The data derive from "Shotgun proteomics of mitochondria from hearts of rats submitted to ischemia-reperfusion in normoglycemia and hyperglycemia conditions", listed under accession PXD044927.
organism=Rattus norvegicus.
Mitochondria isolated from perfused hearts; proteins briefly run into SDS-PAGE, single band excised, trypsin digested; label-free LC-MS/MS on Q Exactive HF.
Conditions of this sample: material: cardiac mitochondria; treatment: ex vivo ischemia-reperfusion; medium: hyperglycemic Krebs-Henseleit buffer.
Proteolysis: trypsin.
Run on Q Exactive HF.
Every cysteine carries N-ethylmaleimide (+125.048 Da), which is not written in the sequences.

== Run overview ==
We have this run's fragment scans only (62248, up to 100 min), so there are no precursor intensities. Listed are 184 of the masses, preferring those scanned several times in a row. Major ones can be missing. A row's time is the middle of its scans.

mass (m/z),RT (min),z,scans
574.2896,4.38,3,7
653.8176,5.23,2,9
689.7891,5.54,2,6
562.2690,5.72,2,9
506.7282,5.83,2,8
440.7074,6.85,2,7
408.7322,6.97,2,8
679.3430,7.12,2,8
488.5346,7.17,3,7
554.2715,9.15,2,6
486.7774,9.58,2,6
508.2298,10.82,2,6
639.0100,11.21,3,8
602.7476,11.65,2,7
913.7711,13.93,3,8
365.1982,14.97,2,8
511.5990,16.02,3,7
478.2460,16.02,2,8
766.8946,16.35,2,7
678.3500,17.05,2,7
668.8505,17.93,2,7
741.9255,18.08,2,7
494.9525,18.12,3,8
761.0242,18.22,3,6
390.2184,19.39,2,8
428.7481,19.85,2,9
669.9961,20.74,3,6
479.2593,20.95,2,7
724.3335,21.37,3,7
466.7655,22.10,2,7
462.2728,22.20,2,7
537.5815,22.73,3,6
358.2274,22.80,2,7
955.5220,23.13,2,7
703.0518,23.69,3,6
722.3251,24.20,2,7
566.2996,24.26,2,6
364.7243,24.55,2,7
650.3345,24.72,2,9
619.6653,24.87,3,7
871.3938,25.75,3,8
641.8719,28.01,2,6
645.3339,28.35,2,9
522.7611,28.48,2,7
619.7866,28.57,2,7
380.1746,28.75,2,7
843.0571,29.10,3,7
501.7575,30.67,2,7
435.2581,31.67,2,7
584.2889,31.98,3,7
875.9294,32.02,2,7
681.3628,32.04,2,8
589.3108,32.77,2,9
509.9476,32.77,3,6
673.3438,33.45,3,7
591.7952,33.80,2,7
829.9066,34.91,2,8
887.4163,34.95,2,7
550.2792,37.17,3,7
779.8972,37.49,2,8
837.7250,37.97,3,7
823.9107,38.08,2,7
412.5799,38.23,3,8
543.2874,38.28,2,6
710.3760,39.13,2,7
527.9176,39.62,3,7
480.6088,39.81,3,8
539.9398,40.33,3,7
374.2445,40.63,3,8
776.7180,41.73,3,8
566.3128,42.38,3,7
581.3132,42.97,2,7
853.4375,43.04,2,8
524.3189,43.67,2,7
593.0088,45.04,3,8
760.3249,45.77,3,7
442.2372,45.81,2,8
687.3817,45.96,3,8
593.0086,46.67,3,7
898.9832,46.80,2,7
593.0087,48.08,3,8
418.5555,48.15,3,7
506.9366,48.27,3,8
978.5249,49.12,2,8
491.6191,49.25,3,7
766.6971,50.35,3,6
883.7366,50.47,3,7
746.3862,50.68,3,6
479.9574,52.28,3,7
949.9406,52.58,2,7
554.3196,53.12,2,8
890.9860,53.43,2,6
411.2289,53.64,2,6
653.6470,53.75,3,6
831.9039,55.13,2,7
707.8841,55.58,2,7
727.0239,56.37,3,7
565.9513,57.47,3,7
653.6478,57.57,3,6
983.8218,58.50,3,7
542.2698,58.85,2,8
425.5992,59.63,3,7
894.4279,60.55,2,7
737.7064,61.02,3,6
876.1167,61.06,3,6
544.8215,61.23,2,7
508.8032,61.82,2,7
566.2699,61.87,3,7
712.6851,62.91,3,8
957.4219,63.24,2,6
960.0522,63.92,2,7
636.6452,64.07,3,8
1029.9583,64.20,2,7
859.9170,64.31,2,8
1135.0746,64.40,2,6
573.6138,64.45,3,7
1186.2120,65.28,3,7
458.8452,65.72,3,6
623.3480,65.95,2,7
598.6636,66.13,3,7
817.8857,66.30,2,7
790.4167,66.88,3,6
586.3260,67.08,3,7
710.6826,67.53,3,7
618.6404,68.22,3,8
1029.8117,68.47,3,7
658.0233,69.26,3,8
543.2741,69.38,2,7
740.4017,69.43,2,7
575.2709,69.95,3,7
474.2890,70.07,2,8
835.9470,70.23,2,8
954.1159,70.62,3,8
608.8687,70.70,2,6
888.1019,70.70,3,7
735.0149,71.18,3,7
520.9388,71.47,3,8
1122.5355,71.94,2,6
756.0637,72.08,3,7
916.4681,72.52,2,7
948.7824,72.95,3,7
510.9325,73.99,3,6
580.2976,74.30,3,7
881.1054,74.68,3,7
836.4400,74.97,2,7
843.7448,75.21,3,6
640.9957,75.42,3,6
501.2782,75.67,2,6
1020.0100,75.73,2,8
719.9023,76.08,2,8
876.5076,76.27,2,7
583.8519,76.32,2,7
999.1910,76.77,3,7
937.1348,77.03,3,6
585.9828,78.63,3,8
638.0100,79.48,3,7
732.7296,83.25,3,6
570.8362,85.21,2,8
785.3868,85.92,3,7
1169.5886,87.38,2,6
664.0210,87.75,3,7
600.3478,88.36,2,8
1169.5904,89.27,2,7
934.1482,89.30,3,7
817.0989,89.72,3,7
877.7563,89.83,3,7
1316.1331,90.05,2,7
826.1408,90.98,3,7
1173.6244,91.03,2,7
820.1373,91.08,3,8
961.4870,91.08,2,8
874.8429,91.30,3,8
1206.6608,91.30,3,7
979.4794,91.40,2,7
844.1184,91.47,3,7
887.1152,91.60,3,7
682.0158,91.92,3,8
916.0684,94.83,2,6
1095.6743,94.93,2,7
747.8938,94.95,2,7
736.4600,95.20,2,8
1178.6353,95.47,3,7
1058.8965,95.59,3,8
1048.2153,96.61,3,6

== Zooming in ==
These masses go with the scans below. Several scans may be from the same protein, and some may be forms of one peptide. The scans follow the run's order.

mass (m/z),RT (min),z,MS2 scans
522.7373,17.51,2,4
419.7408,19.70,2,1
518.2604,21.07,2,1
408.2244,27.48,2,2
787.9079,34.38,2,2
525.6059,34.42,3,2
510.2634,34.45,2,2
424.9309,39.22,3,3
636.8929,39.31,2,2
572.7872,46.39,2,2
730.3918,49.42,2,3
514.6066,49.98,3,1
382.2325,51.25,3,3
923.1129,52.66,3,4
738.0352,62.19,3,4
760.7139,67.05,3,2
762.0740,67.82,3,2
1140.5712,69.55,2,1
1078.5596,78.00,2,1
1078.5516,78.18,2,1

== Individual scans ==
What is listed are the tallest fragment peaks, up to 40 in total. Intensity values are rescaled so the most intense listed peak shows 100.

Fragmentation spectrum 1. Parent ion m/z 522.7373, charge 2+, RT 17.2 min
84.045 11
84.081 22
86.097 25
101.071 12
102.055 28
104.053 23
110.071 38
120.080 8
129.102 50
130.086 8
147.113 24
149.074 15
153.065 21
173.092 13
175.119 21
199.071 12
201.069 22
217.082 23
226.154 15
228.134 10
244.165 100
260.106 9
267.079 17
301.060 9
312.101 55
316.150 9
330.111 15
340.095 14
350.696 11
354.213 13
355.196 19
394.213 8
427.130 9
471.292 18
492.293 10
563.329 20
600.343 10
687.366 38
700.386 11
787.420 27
Plausible peptides:
  ECSEVQPK	almost certain
Peak identities:
- y_2, 244.165
- y_1-H2O, 129.102
- y_6, 687.366
- a_1, 102.055
- y_1, 147.113
- imm K-NH3, 84.081
- y_3-NH3, 355.196
- y_4, 471.292
- a_2, 330.111
- y_2-H2O, 226.154
- b_2-H2O, 340.095
- y_3-H2O, 354.213
- imm Q, 101.071
- imm E-H2O, 84.045
- b_3-H2O, 427.130
- SEV internal, 316.150
- y_1-NH3, 130.086

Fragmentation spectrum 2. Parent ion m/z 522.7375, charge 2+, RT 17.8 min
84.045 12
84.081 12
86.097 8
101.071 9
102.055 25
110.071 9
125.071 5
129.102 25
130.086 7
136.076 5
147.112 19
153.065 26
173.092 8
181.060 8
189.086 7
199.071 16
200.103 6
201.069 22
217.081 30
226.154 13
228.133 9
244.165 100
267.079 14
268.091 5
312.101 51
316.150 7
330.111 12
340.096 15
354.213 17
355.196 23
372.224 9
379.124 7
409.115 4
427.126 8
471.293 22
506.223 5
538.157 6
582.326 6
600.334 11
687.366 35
The same precursor as scan 1. Shared peaks include scan 1's y_1, y_2, y_4 and y_6.
Plausible peptides:
  ECSEVQPK	almost certain
Peak identities:
- y_2, 244.165
- y_6, 687.366
- SE internal, 217.081
- a_1, 102.055
- y_1-H2O, 129.102
- y_3-NH3, 355.196
- y_4, 471.293
- y_1, 147.112
- y_3-H2O, 354.213
- SE-H2O internal, 199.071
- b_2-H2O, 340.096
- y_2-H2O, 226.154
- imm K-NH3, 84.081
- a_2, 330.111
- imm E-H2O, 84.045
- y_5, 600.334
- y_3, 372.224
- VQ internal, 228.133
- imm Q, 101.071
- b_3-H2O, 427.126
- SE-CO internal, 189.086
- SEV internal, 316.150
- y_1-NH3, 130.086
- y_5-H2O, 582.326

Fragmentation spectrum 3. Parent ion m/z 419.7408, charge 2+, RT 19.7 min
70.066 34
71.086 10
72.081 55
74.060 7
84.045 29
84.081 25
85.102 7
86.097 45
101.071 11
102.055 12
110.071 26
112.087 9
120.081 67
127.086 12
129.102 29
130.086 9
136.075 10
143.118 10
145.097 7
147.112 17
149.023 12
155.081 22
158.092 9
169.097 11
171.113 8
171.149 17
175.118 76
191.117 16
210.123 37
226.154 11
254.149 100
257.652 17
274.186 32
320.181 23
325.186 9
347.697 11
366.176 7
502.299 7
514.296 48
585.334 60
Plausible peptides:
  GPGLPLER	highly likely
Peak identities:
- y_1, 175.118
- y_4, 514.296
- imm L/I, 86.097
- imm P, 70.066
- imm E-H2O, 84.045
- b_2, 155.081
- y_4^2, 257.652
- imm E, 102.055
- a_2, 127.086
- imm R-NH3, 112.087
- y_1-NH3, 158.092
- b_4, 325.186

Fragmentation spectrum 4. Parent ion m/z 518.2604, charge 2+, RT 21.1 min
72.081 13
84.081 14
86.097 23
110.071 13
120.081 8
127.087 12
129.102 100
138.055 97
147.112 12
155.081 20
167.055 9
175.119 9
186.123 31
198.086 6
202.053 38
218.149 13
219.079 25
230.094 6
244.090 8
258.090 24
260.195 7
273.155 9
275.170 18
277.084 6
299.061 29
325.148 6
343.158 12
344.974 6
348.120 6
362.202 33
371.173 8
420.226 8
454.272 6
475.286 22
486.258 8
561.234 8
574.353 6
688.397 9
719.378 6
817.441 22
Plausible peptides:
  AM(ox)ENVLSGKA	almost certain
Peak identities:
- y_4, 362.202
- b_2, 219.079
- imm L/I, 86.097
- y_8, 817.441
- y_5, 475.286
- b_2-CH4SO, 155.081
- y_3, 275.170
- imm K-NH3, 84.081
- y_2, 218.149
- imm V, 72.081
- ENV internal, 343.158
- y_7, 688.397
- SGK internal, 273.155
- b_5, 561.234
- precursor-CH4SO^2, 486.258
- b_3, 348.120
- ENV-H2O internal, 325.148
- y_6, 574.353

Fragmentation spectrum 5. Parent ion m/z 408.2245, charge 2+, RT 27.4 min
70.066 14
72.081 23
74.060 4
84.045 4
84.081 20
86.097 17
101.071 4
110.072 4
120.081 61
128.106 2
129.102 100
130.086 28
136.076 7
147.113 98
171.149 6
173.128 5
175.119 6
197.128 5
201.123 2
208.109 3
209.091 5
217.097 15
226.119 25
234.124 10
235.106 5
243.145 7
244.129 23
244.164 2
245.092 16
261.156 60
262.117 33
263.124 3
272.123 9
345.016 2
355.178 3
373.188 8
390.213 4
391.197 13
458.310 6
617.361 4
Plausible peptides: none found

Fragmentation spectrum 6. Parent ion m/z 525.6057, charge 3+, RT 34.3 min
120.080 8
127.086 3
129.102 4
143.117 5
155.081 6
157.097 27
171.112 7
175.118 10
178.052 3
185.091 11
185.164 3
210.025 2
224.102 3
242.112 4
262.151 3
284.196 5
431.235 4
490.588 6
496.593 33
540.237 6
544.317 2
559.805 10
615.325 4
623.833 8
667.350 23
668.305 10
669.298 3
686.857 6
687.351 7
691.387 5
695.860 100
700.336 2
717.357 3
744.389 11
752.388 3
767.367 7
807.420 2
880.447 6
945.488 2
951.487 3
Plausible peptides:
  SPGSQGVRDFIQQR	almost certain
Peak identities:
- y_12^2, 695.860
- y_13^3, 496.593
- a_2, 157.097
- y_11^2, 667.350
- b_2, 185.091
- y_13^2, 744.389
- y_1, 175.118
- y_9^2, 559.805
- y_10^2, 623.833
- imm F, 120.080
- y_12-NH3^2, 687.351
- PG internal, 155.081
- y_12-H2O^2, 686.857
- y_5, 691.387
- y_10-NH3^2, 615.325
- y_3, 431.235
- b_3, 242.112
- PG-CO internal, 127.086
- b_3-H2O, 224.102
- y_7-NH3, 945.488
- y_4, 544.317

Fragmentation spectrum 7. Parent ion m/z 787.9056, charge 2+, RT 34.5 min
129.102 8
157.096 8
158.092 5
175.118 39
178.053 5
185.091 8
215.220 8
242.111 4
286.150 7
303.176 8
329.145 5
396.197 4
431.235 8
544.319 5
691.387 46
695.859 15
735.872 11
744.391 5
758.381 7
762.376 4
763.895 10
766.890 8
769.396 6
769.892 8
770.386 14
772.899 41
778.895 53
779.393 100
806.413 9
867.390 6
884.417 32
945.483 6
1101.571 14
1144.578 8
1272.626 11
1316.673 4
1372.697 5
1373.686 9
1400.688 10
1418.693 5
The same neutral mass as scan 6, at another charge and at about the same time. Recurring here: scan 6's b_2, b_3, y_1, y_3, y_4, y_5, y_12^2 and y_13^2.
Plausible peptides:
  SPGSQGVRDFIQQR	almost certain
Peak identities:
- precursor-NH3^2, 779.393
- precursor-H2O^2, 778.895
- y_5, 691.387
- y_1, 175.118
- b_9, 884.417
- y_12^2, 695.859
- y_9-NH3, 1101.571
- y_13-NH3^2, 735.872
- b_12, 1272.626
- b_13, 1400.688
- y_12-NH3, 1373.686
- y_6, 806.413
- b_2, 185.091
- b_11, 1144.578
- y_2, 303.176
- y_3, 431.235
- a_2, 157.096
- y_2-NH3, 286.150
- b_8, 769.396
- y_7-NH3, 945.483
- b_9-NH3, 867.390
- y_13^2, 744.391
- y_4, 544.319
- y_1-NH3, 158.092
- y_12-H2O, 1372.697
- b_4, 329.145
- b_3, 242.111
- y_11-NH3, 1316.673

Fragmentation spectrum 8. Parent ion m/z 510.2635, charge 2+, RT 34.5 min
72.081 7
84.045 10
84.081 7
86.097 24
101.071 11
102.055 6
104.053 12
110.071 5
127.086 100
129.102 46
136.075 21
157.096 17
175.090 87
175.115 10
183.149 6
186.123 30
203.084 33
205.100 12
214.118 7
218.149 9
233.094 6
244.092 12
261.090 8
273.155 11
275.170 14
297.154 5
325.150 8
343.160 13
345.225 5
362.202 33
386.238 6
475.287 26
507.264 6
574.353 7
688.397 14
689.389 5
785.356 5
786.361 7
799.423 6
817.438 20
Compared with scan 4, this peptide measures about 15.99 Da lighter. The peaks in common include scan 4's y_2, y_3, y_4, y_5, y_6, y_7 and y_8. Moved by the same mass: scan 4's b_2 to 203.084.
Plausible peptides:
  AMENVLSGKA	almost certain
Peak identities:
- a_2, 175.090
- y_4, 362.202
- b_2, 203.084
- GK internal, 186.123
- y_5, 475.287
- imm L/I, 86.097
- y_8, 817.438
- y_3, 275.170
- y_7, 688.397
- ENV internal, 343.160
- EN internal, 244.092
- imm M, 104.053
- SGK internal, 273.155
- imm E-H2O, 84.045
- y_2, 218.149
- ENV-H2O internal, 325.150
- ME internal, 261.090
- y_6, 574.353
- imm V, 72.081
- NV internal, 214.118
- imm K-NH3, 84.081
- ME-CO internal, 233.094
- LSGK internal, 386.238
- imm E, 102.055
- y_8-H2O, 799.423

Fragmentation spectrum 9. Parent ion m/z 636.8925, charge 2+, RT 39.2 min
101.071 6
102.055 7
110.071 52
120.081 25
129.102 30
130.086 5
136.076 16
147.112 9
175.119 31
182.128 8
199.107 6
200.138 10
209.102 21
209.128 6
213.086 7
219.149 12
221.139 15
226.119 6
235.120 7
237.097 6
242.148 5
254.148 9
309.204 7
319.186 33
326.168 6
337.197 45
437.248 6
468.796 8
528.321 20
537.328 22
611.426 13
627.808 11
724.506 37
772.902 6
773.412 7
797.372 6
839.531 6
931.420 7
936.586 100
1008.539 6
Plausible peptides:
  KAHPDLPILIR	almost certain
Peak identities:
- y_8, 936.586
- imm H, 110.071
- b_3, 337.197
- y_6, 724.506
- b_3-H2O, 319.186
- y_1, 175.119
- y_9^2, 537.328
- AH internal, 209.102
- y_9-H2O^2, 528.321
- y_5, 611.426
- b_2, 200.138
- b_2-H2O, 182.128
- y_8^2, 468.796
- a_3, 309.204
- PD internal, 213.086
- HP internal, 235.120
- y_7, 839.531
- PDL internal, 326.168

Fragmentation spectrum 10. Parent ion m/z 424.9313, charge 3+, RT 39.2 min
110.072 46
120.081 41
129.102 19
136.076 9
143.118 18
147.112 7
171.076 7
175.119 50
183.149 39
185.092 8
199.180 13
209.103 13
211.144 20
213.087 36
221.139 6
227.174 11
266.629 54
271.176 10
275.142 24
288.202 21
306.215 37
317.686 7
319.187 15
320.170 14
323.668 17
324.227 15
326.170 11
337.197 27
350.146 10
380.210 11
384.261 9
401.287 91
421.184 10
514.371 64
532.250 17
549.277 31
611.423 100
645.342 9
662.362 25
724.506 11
The same neutral mass as scan 9, at another charge and at about the same time. Recurring here: scan 9's b_3, y_1, y_5 and y_6.
Plausible peptides:
  KAHPDLPILIR	almost certain
Peak identities:
- y_5, 611.423
- y_3, 401.287
- y_4, 514.371
- b_5-NH3^2, 266.629
- y_1, 175.119
- imm H, 110.072
- LP-CO internal, 183.149
- y_5^2, 306.215
- PD internal, 213.087
- b_5, 549.277
- b_3, 337.197
- b_6, 662.362
- b_5^2, 275.142
- y_2, 288.202
- LP internal, 211.144
- b_5-NH3, 532.250
- LPI internal, 324.227
- b_3-H2O, 319.187
- b_3-NH3, 320.170
- IL-CO internal, 199.180
- AH internal, 209.103
- PDL internal, 326.170
- b_7^2, 380.210
- y_6, 724.506
- IL internal, 227.174
- HPD internal, 350.146
- y_2-NH3, 271.176
- AHPD internal, 421.184
- y_3-NH3, 384.261
- PD-CO internal, 185.092

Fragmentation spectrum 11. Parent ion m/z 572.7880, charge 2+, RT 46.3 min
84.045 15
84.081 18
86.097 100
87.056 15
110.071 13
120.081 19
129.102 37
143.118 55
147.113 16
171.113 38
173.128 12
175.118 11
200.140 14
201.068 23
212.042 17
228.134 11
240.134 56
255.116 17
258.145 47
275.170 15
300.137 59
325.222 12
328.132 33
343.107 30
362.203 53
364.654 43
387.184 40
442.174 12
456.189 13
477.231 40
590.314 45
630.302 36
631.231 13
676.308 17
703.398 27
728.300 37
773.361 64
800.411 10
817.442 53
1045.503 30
Plausible peptides:
  VCNLIDSGAK	almost certain
Peak identities:
- imm L/I, 86.097
- a_2, 300.137
- y_8, 817.442
- y_4, 362.203
- y_3-NH3, 258.145
- y_6, 590.314
- y_5, 477.231
- y_1-H2O, 129.102
- b_2, 328.132
- CN internal, 343.107
- y_9, 1045.503
- y_7, 703.398
- imm K-NH3, 84.081
- y_1, 147.113
- imm N, 87.056
- y_3, 275.170
- y_2-H2O, 200.140
- CNL internal, 456.189
- b_3, 442.174
- NL internal, 228.134
- y_8-NH3, 800.411

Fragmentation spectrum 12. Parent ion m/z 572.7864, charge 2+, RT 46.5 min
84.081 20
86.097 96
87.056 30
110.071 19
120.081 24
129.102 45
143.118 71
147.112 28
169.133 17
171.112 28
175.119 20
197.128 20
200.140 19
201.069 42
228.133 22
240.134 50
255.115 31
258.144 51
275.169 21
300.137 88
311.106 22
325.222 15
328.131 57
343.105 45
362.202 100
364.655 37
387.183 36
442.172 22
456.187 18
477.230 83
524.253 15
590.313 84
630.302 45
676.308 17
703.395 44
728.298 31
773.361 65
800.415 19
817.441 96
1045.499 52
The same precursor as scan 11 and at about the same time. The peaks in common include that scan's y_1, y_3, y_4, y_5, y_6, y_7, y_8 and y_9.
Plausible peptides:
  VCNLIDSGAK	almost certain
Peak identities:
- y_4, 362.202
- imm L/I, 86.097
- y_8, 817.441
- a_2, 300.137
- y_6, 590.313
- y_5, 477.230
- b_2, 328.131
- y_9, 1045.499
- y_3-NH3, 258.144
- y_1-H2O, 129.102
- CN internal, 343.105
- y_7, 703.395
- imm N, 87.056
- y_1, 147.112
- NL internal, 228.133
- b_3, 442.172
- y_3, 275.169
- imm K-NH3, 84.081
- y_2-H2O, 200.140
- y_8-NH3, 800.415
- CNL internal, 456.187

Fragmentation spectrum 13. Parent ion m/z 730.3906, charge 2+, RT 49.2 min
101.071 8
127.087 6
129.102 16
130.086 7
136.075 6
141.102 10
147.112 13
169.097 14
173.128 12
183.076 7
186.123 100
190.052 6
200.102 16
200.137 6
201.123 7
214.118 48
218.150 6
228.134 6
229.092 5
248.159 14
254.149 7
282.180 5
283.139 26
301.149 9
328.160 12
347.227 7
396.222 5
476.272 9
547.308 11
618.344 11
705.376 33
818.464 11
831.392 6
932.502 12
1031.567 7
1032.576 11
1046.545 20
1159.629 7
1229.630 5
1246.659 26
Plausible peptides:
  NVSLNNLSAAEVTK	almost certain
Peak identities:
- a_2, 186.123
- b_2, 214.118
- y_7, 705.376
- b_3-H2O, 283.139
- y_12, 1246.659
- y_10, 1046.545
- y_1-H2O, 129.102
- y_2, 248.159
- y_1, 147.112
- SL-CO internal, 173.128
- y_9, 932.502
- y_8, 818.464
- y_5, 547.308
- y_6, 618.344
- y_4, 476.272
- b_3, 301.149
- y_11, 1159.629
- SL internal, 201.123
- y_1-NH3, 130.086
- y_3, 347.227
- LN-CO internal, 200.137
- LN internal, 228.134
- NN internal, 229.092
- y_12-NH3, 1229.630
- b_4-H2O, 396.222

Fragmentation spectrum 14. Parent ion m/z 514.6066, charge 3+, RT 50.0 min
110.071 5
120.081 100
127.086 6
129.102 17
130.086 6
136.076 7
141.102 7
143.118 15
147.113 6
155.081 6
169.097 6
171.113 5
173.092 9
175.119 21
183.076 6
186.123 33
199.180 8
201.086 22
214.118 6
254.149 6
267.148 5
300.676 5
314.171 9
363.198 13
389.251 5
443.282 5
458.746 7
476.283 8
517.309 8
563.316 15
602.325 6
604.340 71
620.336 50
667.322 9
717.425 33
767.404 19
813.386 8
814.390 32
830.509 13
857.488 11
Plausible peptides:
  SNKQGLFFGSLTSR	highly likely
Peak identities:
- imm F, 120.081
- y_6, 620.336
- y_1, 175.119
- y_7, 767.404
- y_5, 563.316
- y_3, 363.198
- y_4, 476.283
- y_6-H2O, 602.325

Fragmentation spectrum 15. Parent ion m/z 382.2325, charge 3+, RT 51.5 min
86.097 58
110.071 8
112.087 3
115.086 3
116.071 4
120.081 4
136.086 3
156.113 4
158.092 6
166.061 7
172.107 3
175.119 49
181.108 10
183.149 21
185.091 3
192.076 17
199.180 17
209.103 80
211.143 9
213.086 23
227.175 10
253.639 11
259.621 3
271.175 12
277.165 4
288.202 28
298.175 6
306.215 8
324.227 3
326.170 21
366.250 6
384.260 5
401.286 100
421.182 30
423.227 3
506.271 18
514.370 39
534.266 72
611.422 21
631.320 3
Compared with scan 9, this peptide measures about 128.09 Da lighter. The peaks in common include that scan's y_1 and y_5. Shifted by that mass: that scan's b_3 to 209.103 (b_2 here).
Plausible peptides:
  AHPDLPILIR	almost certain
Peak identities:
- y_3, 401.286
- b_2, 209.103
- b_5, 534.266
- imm L/I, 86.097
- y_1, 175.119
- y_4, 514.370
- b_4, 421.182
- y_2, 288.202
- PD internal, 213.086
- LP-CO internal, 183.149
- y_5, 611.422
- PDL internal, 326.170
- a_5, 506.271
- IL-CO internal, 199.180
- y_2-NH3, 271.175
- a_2, 181.108
- IL internal, 227.175
- LP internal, 211.143
- y_5^2, 306.215
- imm H, 110.071
- y_1-NH3, 158.092
- y_3-NH3, 384.260
- b_6, 631.320
- LPI internal, 324.227
- imm R-NH3, 112.087
- PD-CO internal, 185.091

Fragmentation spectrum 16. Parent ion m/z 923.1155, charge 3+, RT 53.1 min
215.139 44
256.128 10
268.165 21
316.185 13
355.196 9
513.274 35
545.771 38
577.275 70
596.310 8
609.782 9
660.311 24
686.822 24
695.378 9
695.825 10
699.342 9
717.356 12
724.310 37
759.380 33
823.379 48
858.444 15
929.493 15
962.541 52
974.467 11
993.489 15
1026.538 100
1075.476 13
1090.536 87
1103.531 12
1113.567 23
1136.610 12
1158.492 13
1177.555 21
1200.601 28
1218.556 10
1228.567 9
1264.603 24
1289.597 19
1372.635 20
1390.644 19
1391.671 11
Plausible peptides:
  TITSQWKEEDATLSSPAVVM(ox)PTM(ox)GR	almost certain
Peak identities:
- y_10-CH4SO, 1026.538
- y_10, 1090.536
- y_5, 577.275
- y_7, 823.379
- b_2, 215.139
- y_10^2, 545.771
- y_6, 724.310
- y_5-CH4SO, 513.274
- y_7-CH4SO, 759.380
- y_12-CH4SO, 1200.601
- y_6-CH4SO, 660.311
- b_12-H2O^2, 686.822
- y_12, 1264.603
- y_11-CH4SO, 1113.567
- y_11, 1177.555
- PAV internal, 268.165
- b_12-H2O, 1372.635
- b_12, 1390.644
- b_11, 1289.597
- y_8-CH4SO, 858.444
- y_9, 993.489
- b_3, 316.185
- b_9, 1103.531
- b_6, 717.356
- b_12^2, 695.825
- b_10, 1218.556
- SPA internal, 256.128
- b_10^2, 609.782
- SPAV internal, 355.196
- b_6-H2O, 699.342

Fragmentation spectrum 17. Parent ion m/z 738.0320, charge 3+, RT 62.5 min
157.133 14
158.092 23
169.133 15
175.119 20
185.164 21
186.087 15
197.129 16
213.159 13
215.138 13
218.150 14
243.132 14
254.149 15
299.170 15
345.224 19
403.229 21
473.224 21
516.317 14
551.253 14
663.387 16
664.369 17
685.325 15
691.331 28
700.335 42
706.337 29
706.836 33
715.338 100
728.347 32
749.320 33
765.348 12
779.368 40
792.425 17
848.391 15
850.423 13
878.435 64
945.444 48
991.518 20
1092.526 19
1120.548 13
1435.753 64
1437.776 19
Plausible peptides: unidentified
Part of the spectrum fits: LGEHNIDVLEGNEQFINAAK, charge 3, m/z 737.71; its peaks: y_2 218.150, y_4 403.229, y_5 516.317, y_6 663.387, b_7 779.368, b_8 878.435, b_9 991.518

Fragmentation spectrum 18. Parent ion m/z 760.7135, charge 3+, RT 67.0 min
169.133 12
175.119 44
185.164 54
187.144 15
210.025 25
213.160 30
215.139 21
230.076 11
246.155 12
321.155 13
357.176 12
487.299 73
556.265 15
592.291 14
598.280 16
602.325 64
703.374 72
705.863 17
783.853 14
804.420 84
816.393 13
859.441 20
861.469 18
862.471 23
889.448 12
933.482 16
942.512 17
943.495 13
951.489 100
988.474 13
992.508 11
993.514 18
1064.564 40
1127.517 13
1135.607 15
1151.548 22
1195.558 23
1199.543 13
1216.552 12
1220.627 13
Plausible peptides:
  IVNDNPYGNGTAIFTTN(deam)GAIAR	almost certain
Peak identities:
- y_9, 951.489
- y_8, 804.420
- y_5, 487.299
- y_7, 703.374
- y_6, 602.325
- a_2, 185.164
- y_1, 175.119
- y_10, 1064.564
- b_2, 213.160
- y_9-H2O, 933.482
- y_11, 1135.607
- b_7, 816.393
- b_11-H2O, 1127.517
- b_12-NH3, 1199.543
- y_2, 246.155
- b_12, 1216.552
- N(deam)GAI internal, 357.176
- ND internal, 230.076

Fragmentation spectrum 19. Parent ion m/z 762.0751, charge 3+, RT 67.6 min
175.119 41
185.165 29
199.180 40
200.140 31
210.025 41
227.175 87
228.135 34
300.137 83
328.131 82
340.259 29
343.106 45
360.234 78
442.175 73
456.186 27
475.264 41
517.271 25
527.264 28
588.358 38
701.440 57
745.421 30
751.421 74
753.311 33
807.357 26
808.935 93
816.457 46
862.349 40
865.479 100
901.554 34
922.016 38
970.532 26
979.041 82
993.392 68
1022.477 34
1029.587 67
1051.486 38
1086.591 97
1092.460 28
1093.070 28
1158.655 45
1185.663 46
Plausible peptides:
  VCNLIDSGAKEGASILLDGRK	highly likely
Peak identities:
- y_17^2, 865.479
- y_16^2, 808.935
- LI internal, 227.175
- a_2, 300.137
- b_2, 328.131
- y_19^2, 979.041
- y_3, 360.234
- y_15^2, 751.421
- b_3, 442.175
- y_10, 1029.587
- y_6, 701.440
- CN internal, 343.106
- y_11, 1158.655
- y_4, 475.264
- LI-CO internal, 199.180
- y_18^2, 922.016
- y_8, 901.554
- NL internal, 228.135
- AK internal, 200.140
- ILL internal, 340.259
- y_20^2, 1093.070
- y_19-NH3^2, 970.532
Likely co-fragmented peptide: QFYDQALQQAVMDDDANNAK, charge 3, m/z 762.34; its peaks: y_5 517.271, y_8 862.349, y_9 993.392, y_10 1092.460

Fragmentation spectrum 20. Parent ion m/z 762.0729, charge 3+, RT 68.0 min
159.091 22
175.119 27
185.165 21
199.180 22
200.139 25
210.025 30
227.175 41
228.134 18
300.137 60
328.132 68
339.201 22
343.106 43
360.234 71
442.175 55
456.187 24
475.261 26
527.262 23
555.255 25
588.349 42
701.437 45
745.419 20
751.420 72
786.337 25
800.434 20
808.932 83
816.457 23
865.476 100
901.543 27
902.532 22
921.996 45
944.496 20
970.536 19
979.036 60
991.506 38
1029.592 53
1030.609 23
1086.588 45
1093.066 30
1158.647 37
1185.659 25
Same precursor as scan 19 and at about the same time. Shared peaks include scan 19's y_4, y_8, y_11, y_15^2, y_16^2, y_17^2, y_19^2 and y_20^2.
Plausible peptides:
  VCNLIDSGAKEGASILLDGRK	almost certain
Peak identities:
- y_17^2, 865.476
- y_16^2, 808.932
- y_15^2, 751.420
- y_3, 360.234
- b_2, 328.132
- a_2, 300.137
- y_19^2, 979.036
- b_3, 442.175
- CN internal, 343.106
- y_5, 588.349
- LI internal, 227.175
- b_19^2, 991.506
- y_11, 1158.647
- y_20^2, 1093.066
- y_8, 901.543
- y_4, 475.261
- AK internal, 200.139
- b_4, 555.255
- CNL internal, 456.187
- a_4, 527.262
- LI-CO internal, 199.180
- NL internal, 228.134

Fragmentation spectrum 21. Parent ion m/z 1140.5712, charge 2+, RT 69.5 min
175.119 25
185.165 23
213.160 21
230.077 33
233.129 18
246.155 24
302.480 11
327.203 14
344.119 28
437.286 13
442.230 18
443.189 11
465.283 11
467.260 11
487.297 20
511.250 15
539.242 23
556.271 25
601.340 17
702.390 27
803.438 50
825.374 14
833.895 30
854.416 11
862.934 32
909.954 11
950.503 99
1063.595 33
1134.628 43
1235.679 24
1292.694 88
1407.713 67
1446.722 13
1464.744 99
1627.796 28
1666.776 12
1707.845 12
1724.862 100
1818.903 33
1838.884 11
The same neutral mass as scan 18, in a different charge state, but 3 min later. A modification may sit on another residue here, which would move the fragments between the two sites. The peaks in common include that scan's b_2, y_1, y_2 and y_5.
Plausible peptides:
  IVNDNPYGN(deam)GTAIFTTNGAIAR	almost certain
Peak identities:
- y_17, 1724.862
- y_9, 950.503
- y_15, 1464.744
- y_13, 1292.694
- y_14, 1407.713
- y_8, 803.438
- y_11, 1134.628
- y_10, 1063.595
- ND internal, 230.077
- y_17^2, 862.934
- y_16, 1627.796
- NDN internal, 344.119
- y_7, 702.390
- y_1, 175.119
- b_5, 556.271
- y_12, 1235.679
- y_2, 246.155
- a_2, 185.165
- b_5-NH3, 539.242
- b_2, 213.160
- y_5, 487.297
- b_4, 442.230
- y_6, 601.340
- b_3, 327.203
- y_15-H2O, 1446.722
- y_17-NH3, 1707.845
- VNDN internal, 443.189
- y_17-NH3^2, 854.416

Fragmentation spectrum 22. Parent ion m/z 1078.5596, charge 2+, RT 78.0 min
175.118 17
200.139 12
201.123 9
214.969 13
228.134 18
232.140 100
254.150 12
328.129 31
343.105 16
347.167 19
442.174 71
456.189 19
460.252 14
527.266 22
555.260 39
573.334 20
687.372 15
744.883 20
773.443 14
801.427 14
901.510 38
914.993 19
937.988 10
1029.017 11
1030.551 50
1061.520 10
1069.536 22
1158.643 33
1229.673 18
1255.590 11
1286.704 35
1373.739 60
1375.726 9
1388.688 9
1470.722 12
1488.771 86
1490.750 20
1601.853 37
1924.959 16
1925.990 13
Relative to scan 20, this peptide measures about 128.09 Da lighter. Recurring here: that scan's b_2, b_3 and b_4. Moved by the same mass: that scan's y_3 to 232.140 (y_2 here), y_4 to 347.167 (y_3 here), y_5 to 460.252 (y_4 here), y_8 to 773.443 (y_7 here), y_11 to 1030.551 (y_10 here).
Plausible peptides:
  VCNLIDSGAKEGASILLDGR	almost certain
Peak identities:
- y_2, 232.140
- y_15, 1488.771
- b_3, 442.174
- y_14, 1373.739
- y_10, 1030.551
- b_4, 555.260
- y_9, 901.510
- y_16, 1601.853
- y_13, 1286.704
- y_11, 1158.643
- b_2, 328.129
- a_4, 527.266
- precursor-H2O^2, 1069.536
- y_15^2, 744.883
- y_5, 573.334
- CNL internal, 456.189
- y_3, 347.167
- y_18^2, 914.993
- NL internal, 228.134
- y_12, 1229.673
- y_1, 175.118
- CN internal, 343.105
- b_18, 1924.959
- y_14^2, 687.372
- y_7, 773.443
- y_16^2, 801.427
- y_4, 460.252
- AK internal, 200.139
- b_11, 1255.590
- y_19^2, 1029.017
- SI internal, 201.123

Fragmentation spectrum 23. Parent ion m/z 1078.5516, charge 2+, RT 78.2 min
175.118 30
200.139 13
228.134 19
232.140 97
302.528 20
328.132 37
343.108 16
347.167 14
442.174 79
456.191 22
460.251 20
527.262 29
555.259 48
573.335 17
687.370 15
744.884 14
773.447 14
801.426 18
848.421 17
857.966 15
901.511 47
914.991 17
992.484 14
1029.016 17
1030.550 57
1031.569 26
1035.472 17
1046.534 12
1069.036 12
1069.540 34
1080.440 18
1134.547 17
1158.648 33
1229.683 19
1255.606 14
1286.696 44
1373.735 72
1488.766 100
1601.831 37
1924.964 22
Same precursor as scan 22 and at about the same time. Recurring here: that scan's y_14, y_14^2, y_15, y_15^2, y_16, y_16^2, y_18^2 and y_19^2.
Plausible peptides:
  VCNLIDSGAKEGASILLDGR	almost certain
Peak identities:
- y_15, 1488.766
- y_2, 232.140
- b_3, 442.174
- y_14, 1373.735
- y_10, 1030.550
- b_4, 555.259
- y_9, 901.511
- y_13, 1286.696
- y_16, 1601.831
- b_2, 328.132
- precursor-H2O^2, 1069.540
- y_11, 1158.648
- y_1, 175.118
- a_4, 527.262
- CNL internal, 456.191
- b_18, 1924.964
- y_4, 460.251
- NL internal, 228.134
- y_12, 1229.683
- y_16^2, 801.426
- y_5, 573.335
- y_18^2, 914.991
- y_19^2, 1029.016
- CN internal, 343.108
- y_14^2, 687.370
- y_17^2, 857.966
- y_15^2, 744.884
- b_11, 1255.606
- y_3, 347.167
- y_7, 773.447
- AK internal, 200.139

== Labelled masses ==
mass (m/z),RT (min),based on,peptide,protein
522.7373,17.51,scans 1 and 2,ECSEVQPK,Ndufa2
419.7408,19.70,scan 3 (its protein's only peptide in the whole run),GPGLPLER,Hps6 (rests on one peptide)
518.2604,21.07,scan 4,AM(ox)ENVLSGKA,Ndufa2
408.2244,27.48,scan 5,not assigned,-
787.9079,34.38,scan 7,SPGSQGVRDFIQQR,Ndufa2
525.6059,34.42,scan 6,SPGSQGVRDFIQQR,Ndufa2
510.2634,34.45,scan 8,AMENVLSGKA,Ndufa2
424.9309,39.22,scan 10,KAHPDLPILIR,Ndufa2
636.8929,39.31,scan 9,KAHPDLPILIR,Ndufa2
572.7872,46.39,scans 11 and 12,VCNLIDSGAK,Aldh6a1
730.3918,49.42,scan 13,NVSLNNLSAAEVTK,Ndufa2
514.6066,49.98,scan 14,SNKQGLFFGSLTSR,Timm50
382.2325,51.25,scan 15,AHPDLPILIR,Ndufa2
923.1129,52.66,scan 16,TITSQWKEEDATLSSPAVVM(ox)PTM(ox)GR,Aldh6a1
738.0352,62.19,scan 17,not assigned,-
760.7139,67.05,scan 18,IVNDNPYGNGTAIFTTN(deam)GAIAR,Aldh6a1
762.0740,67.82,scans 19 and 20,VCNLIDSGAKEGASILLDGRK,Aldh6a1
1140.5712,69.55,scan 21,IVNDNPYGN(deam)GTAIFTTNGAIAR,Aldh6a1
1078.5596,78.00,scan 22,VCNLIDSGAKEGASILLDGR,Aldh6a1
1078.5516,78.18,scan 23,VCNLIDSGAKEGASILLDGR,Aldh6a1

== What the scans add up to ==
- Scans 1, 2, 4, 6, 7, 8, 9, 10, 13 and 15: 6 peptides of NADH dehydrogenase [ubiquinone] 1 alpha subcomplex subunit 2 (Ndufa2, D3ZS58). These scans cover residues 26-39, 45-63 and 75-98 of its 98 residues.
- Scans 11, 12, 16, 18, 19, 20, 21, 22 and 23: 5 peptides of Methylmalonate-semialdehyde/malonate-semialdehyde dehydrogenase [acylating], mitochondrial (Aldh6a1, Q02253). These scans cover residues 367-387, 437-458 and 511-535 of its 535 residues.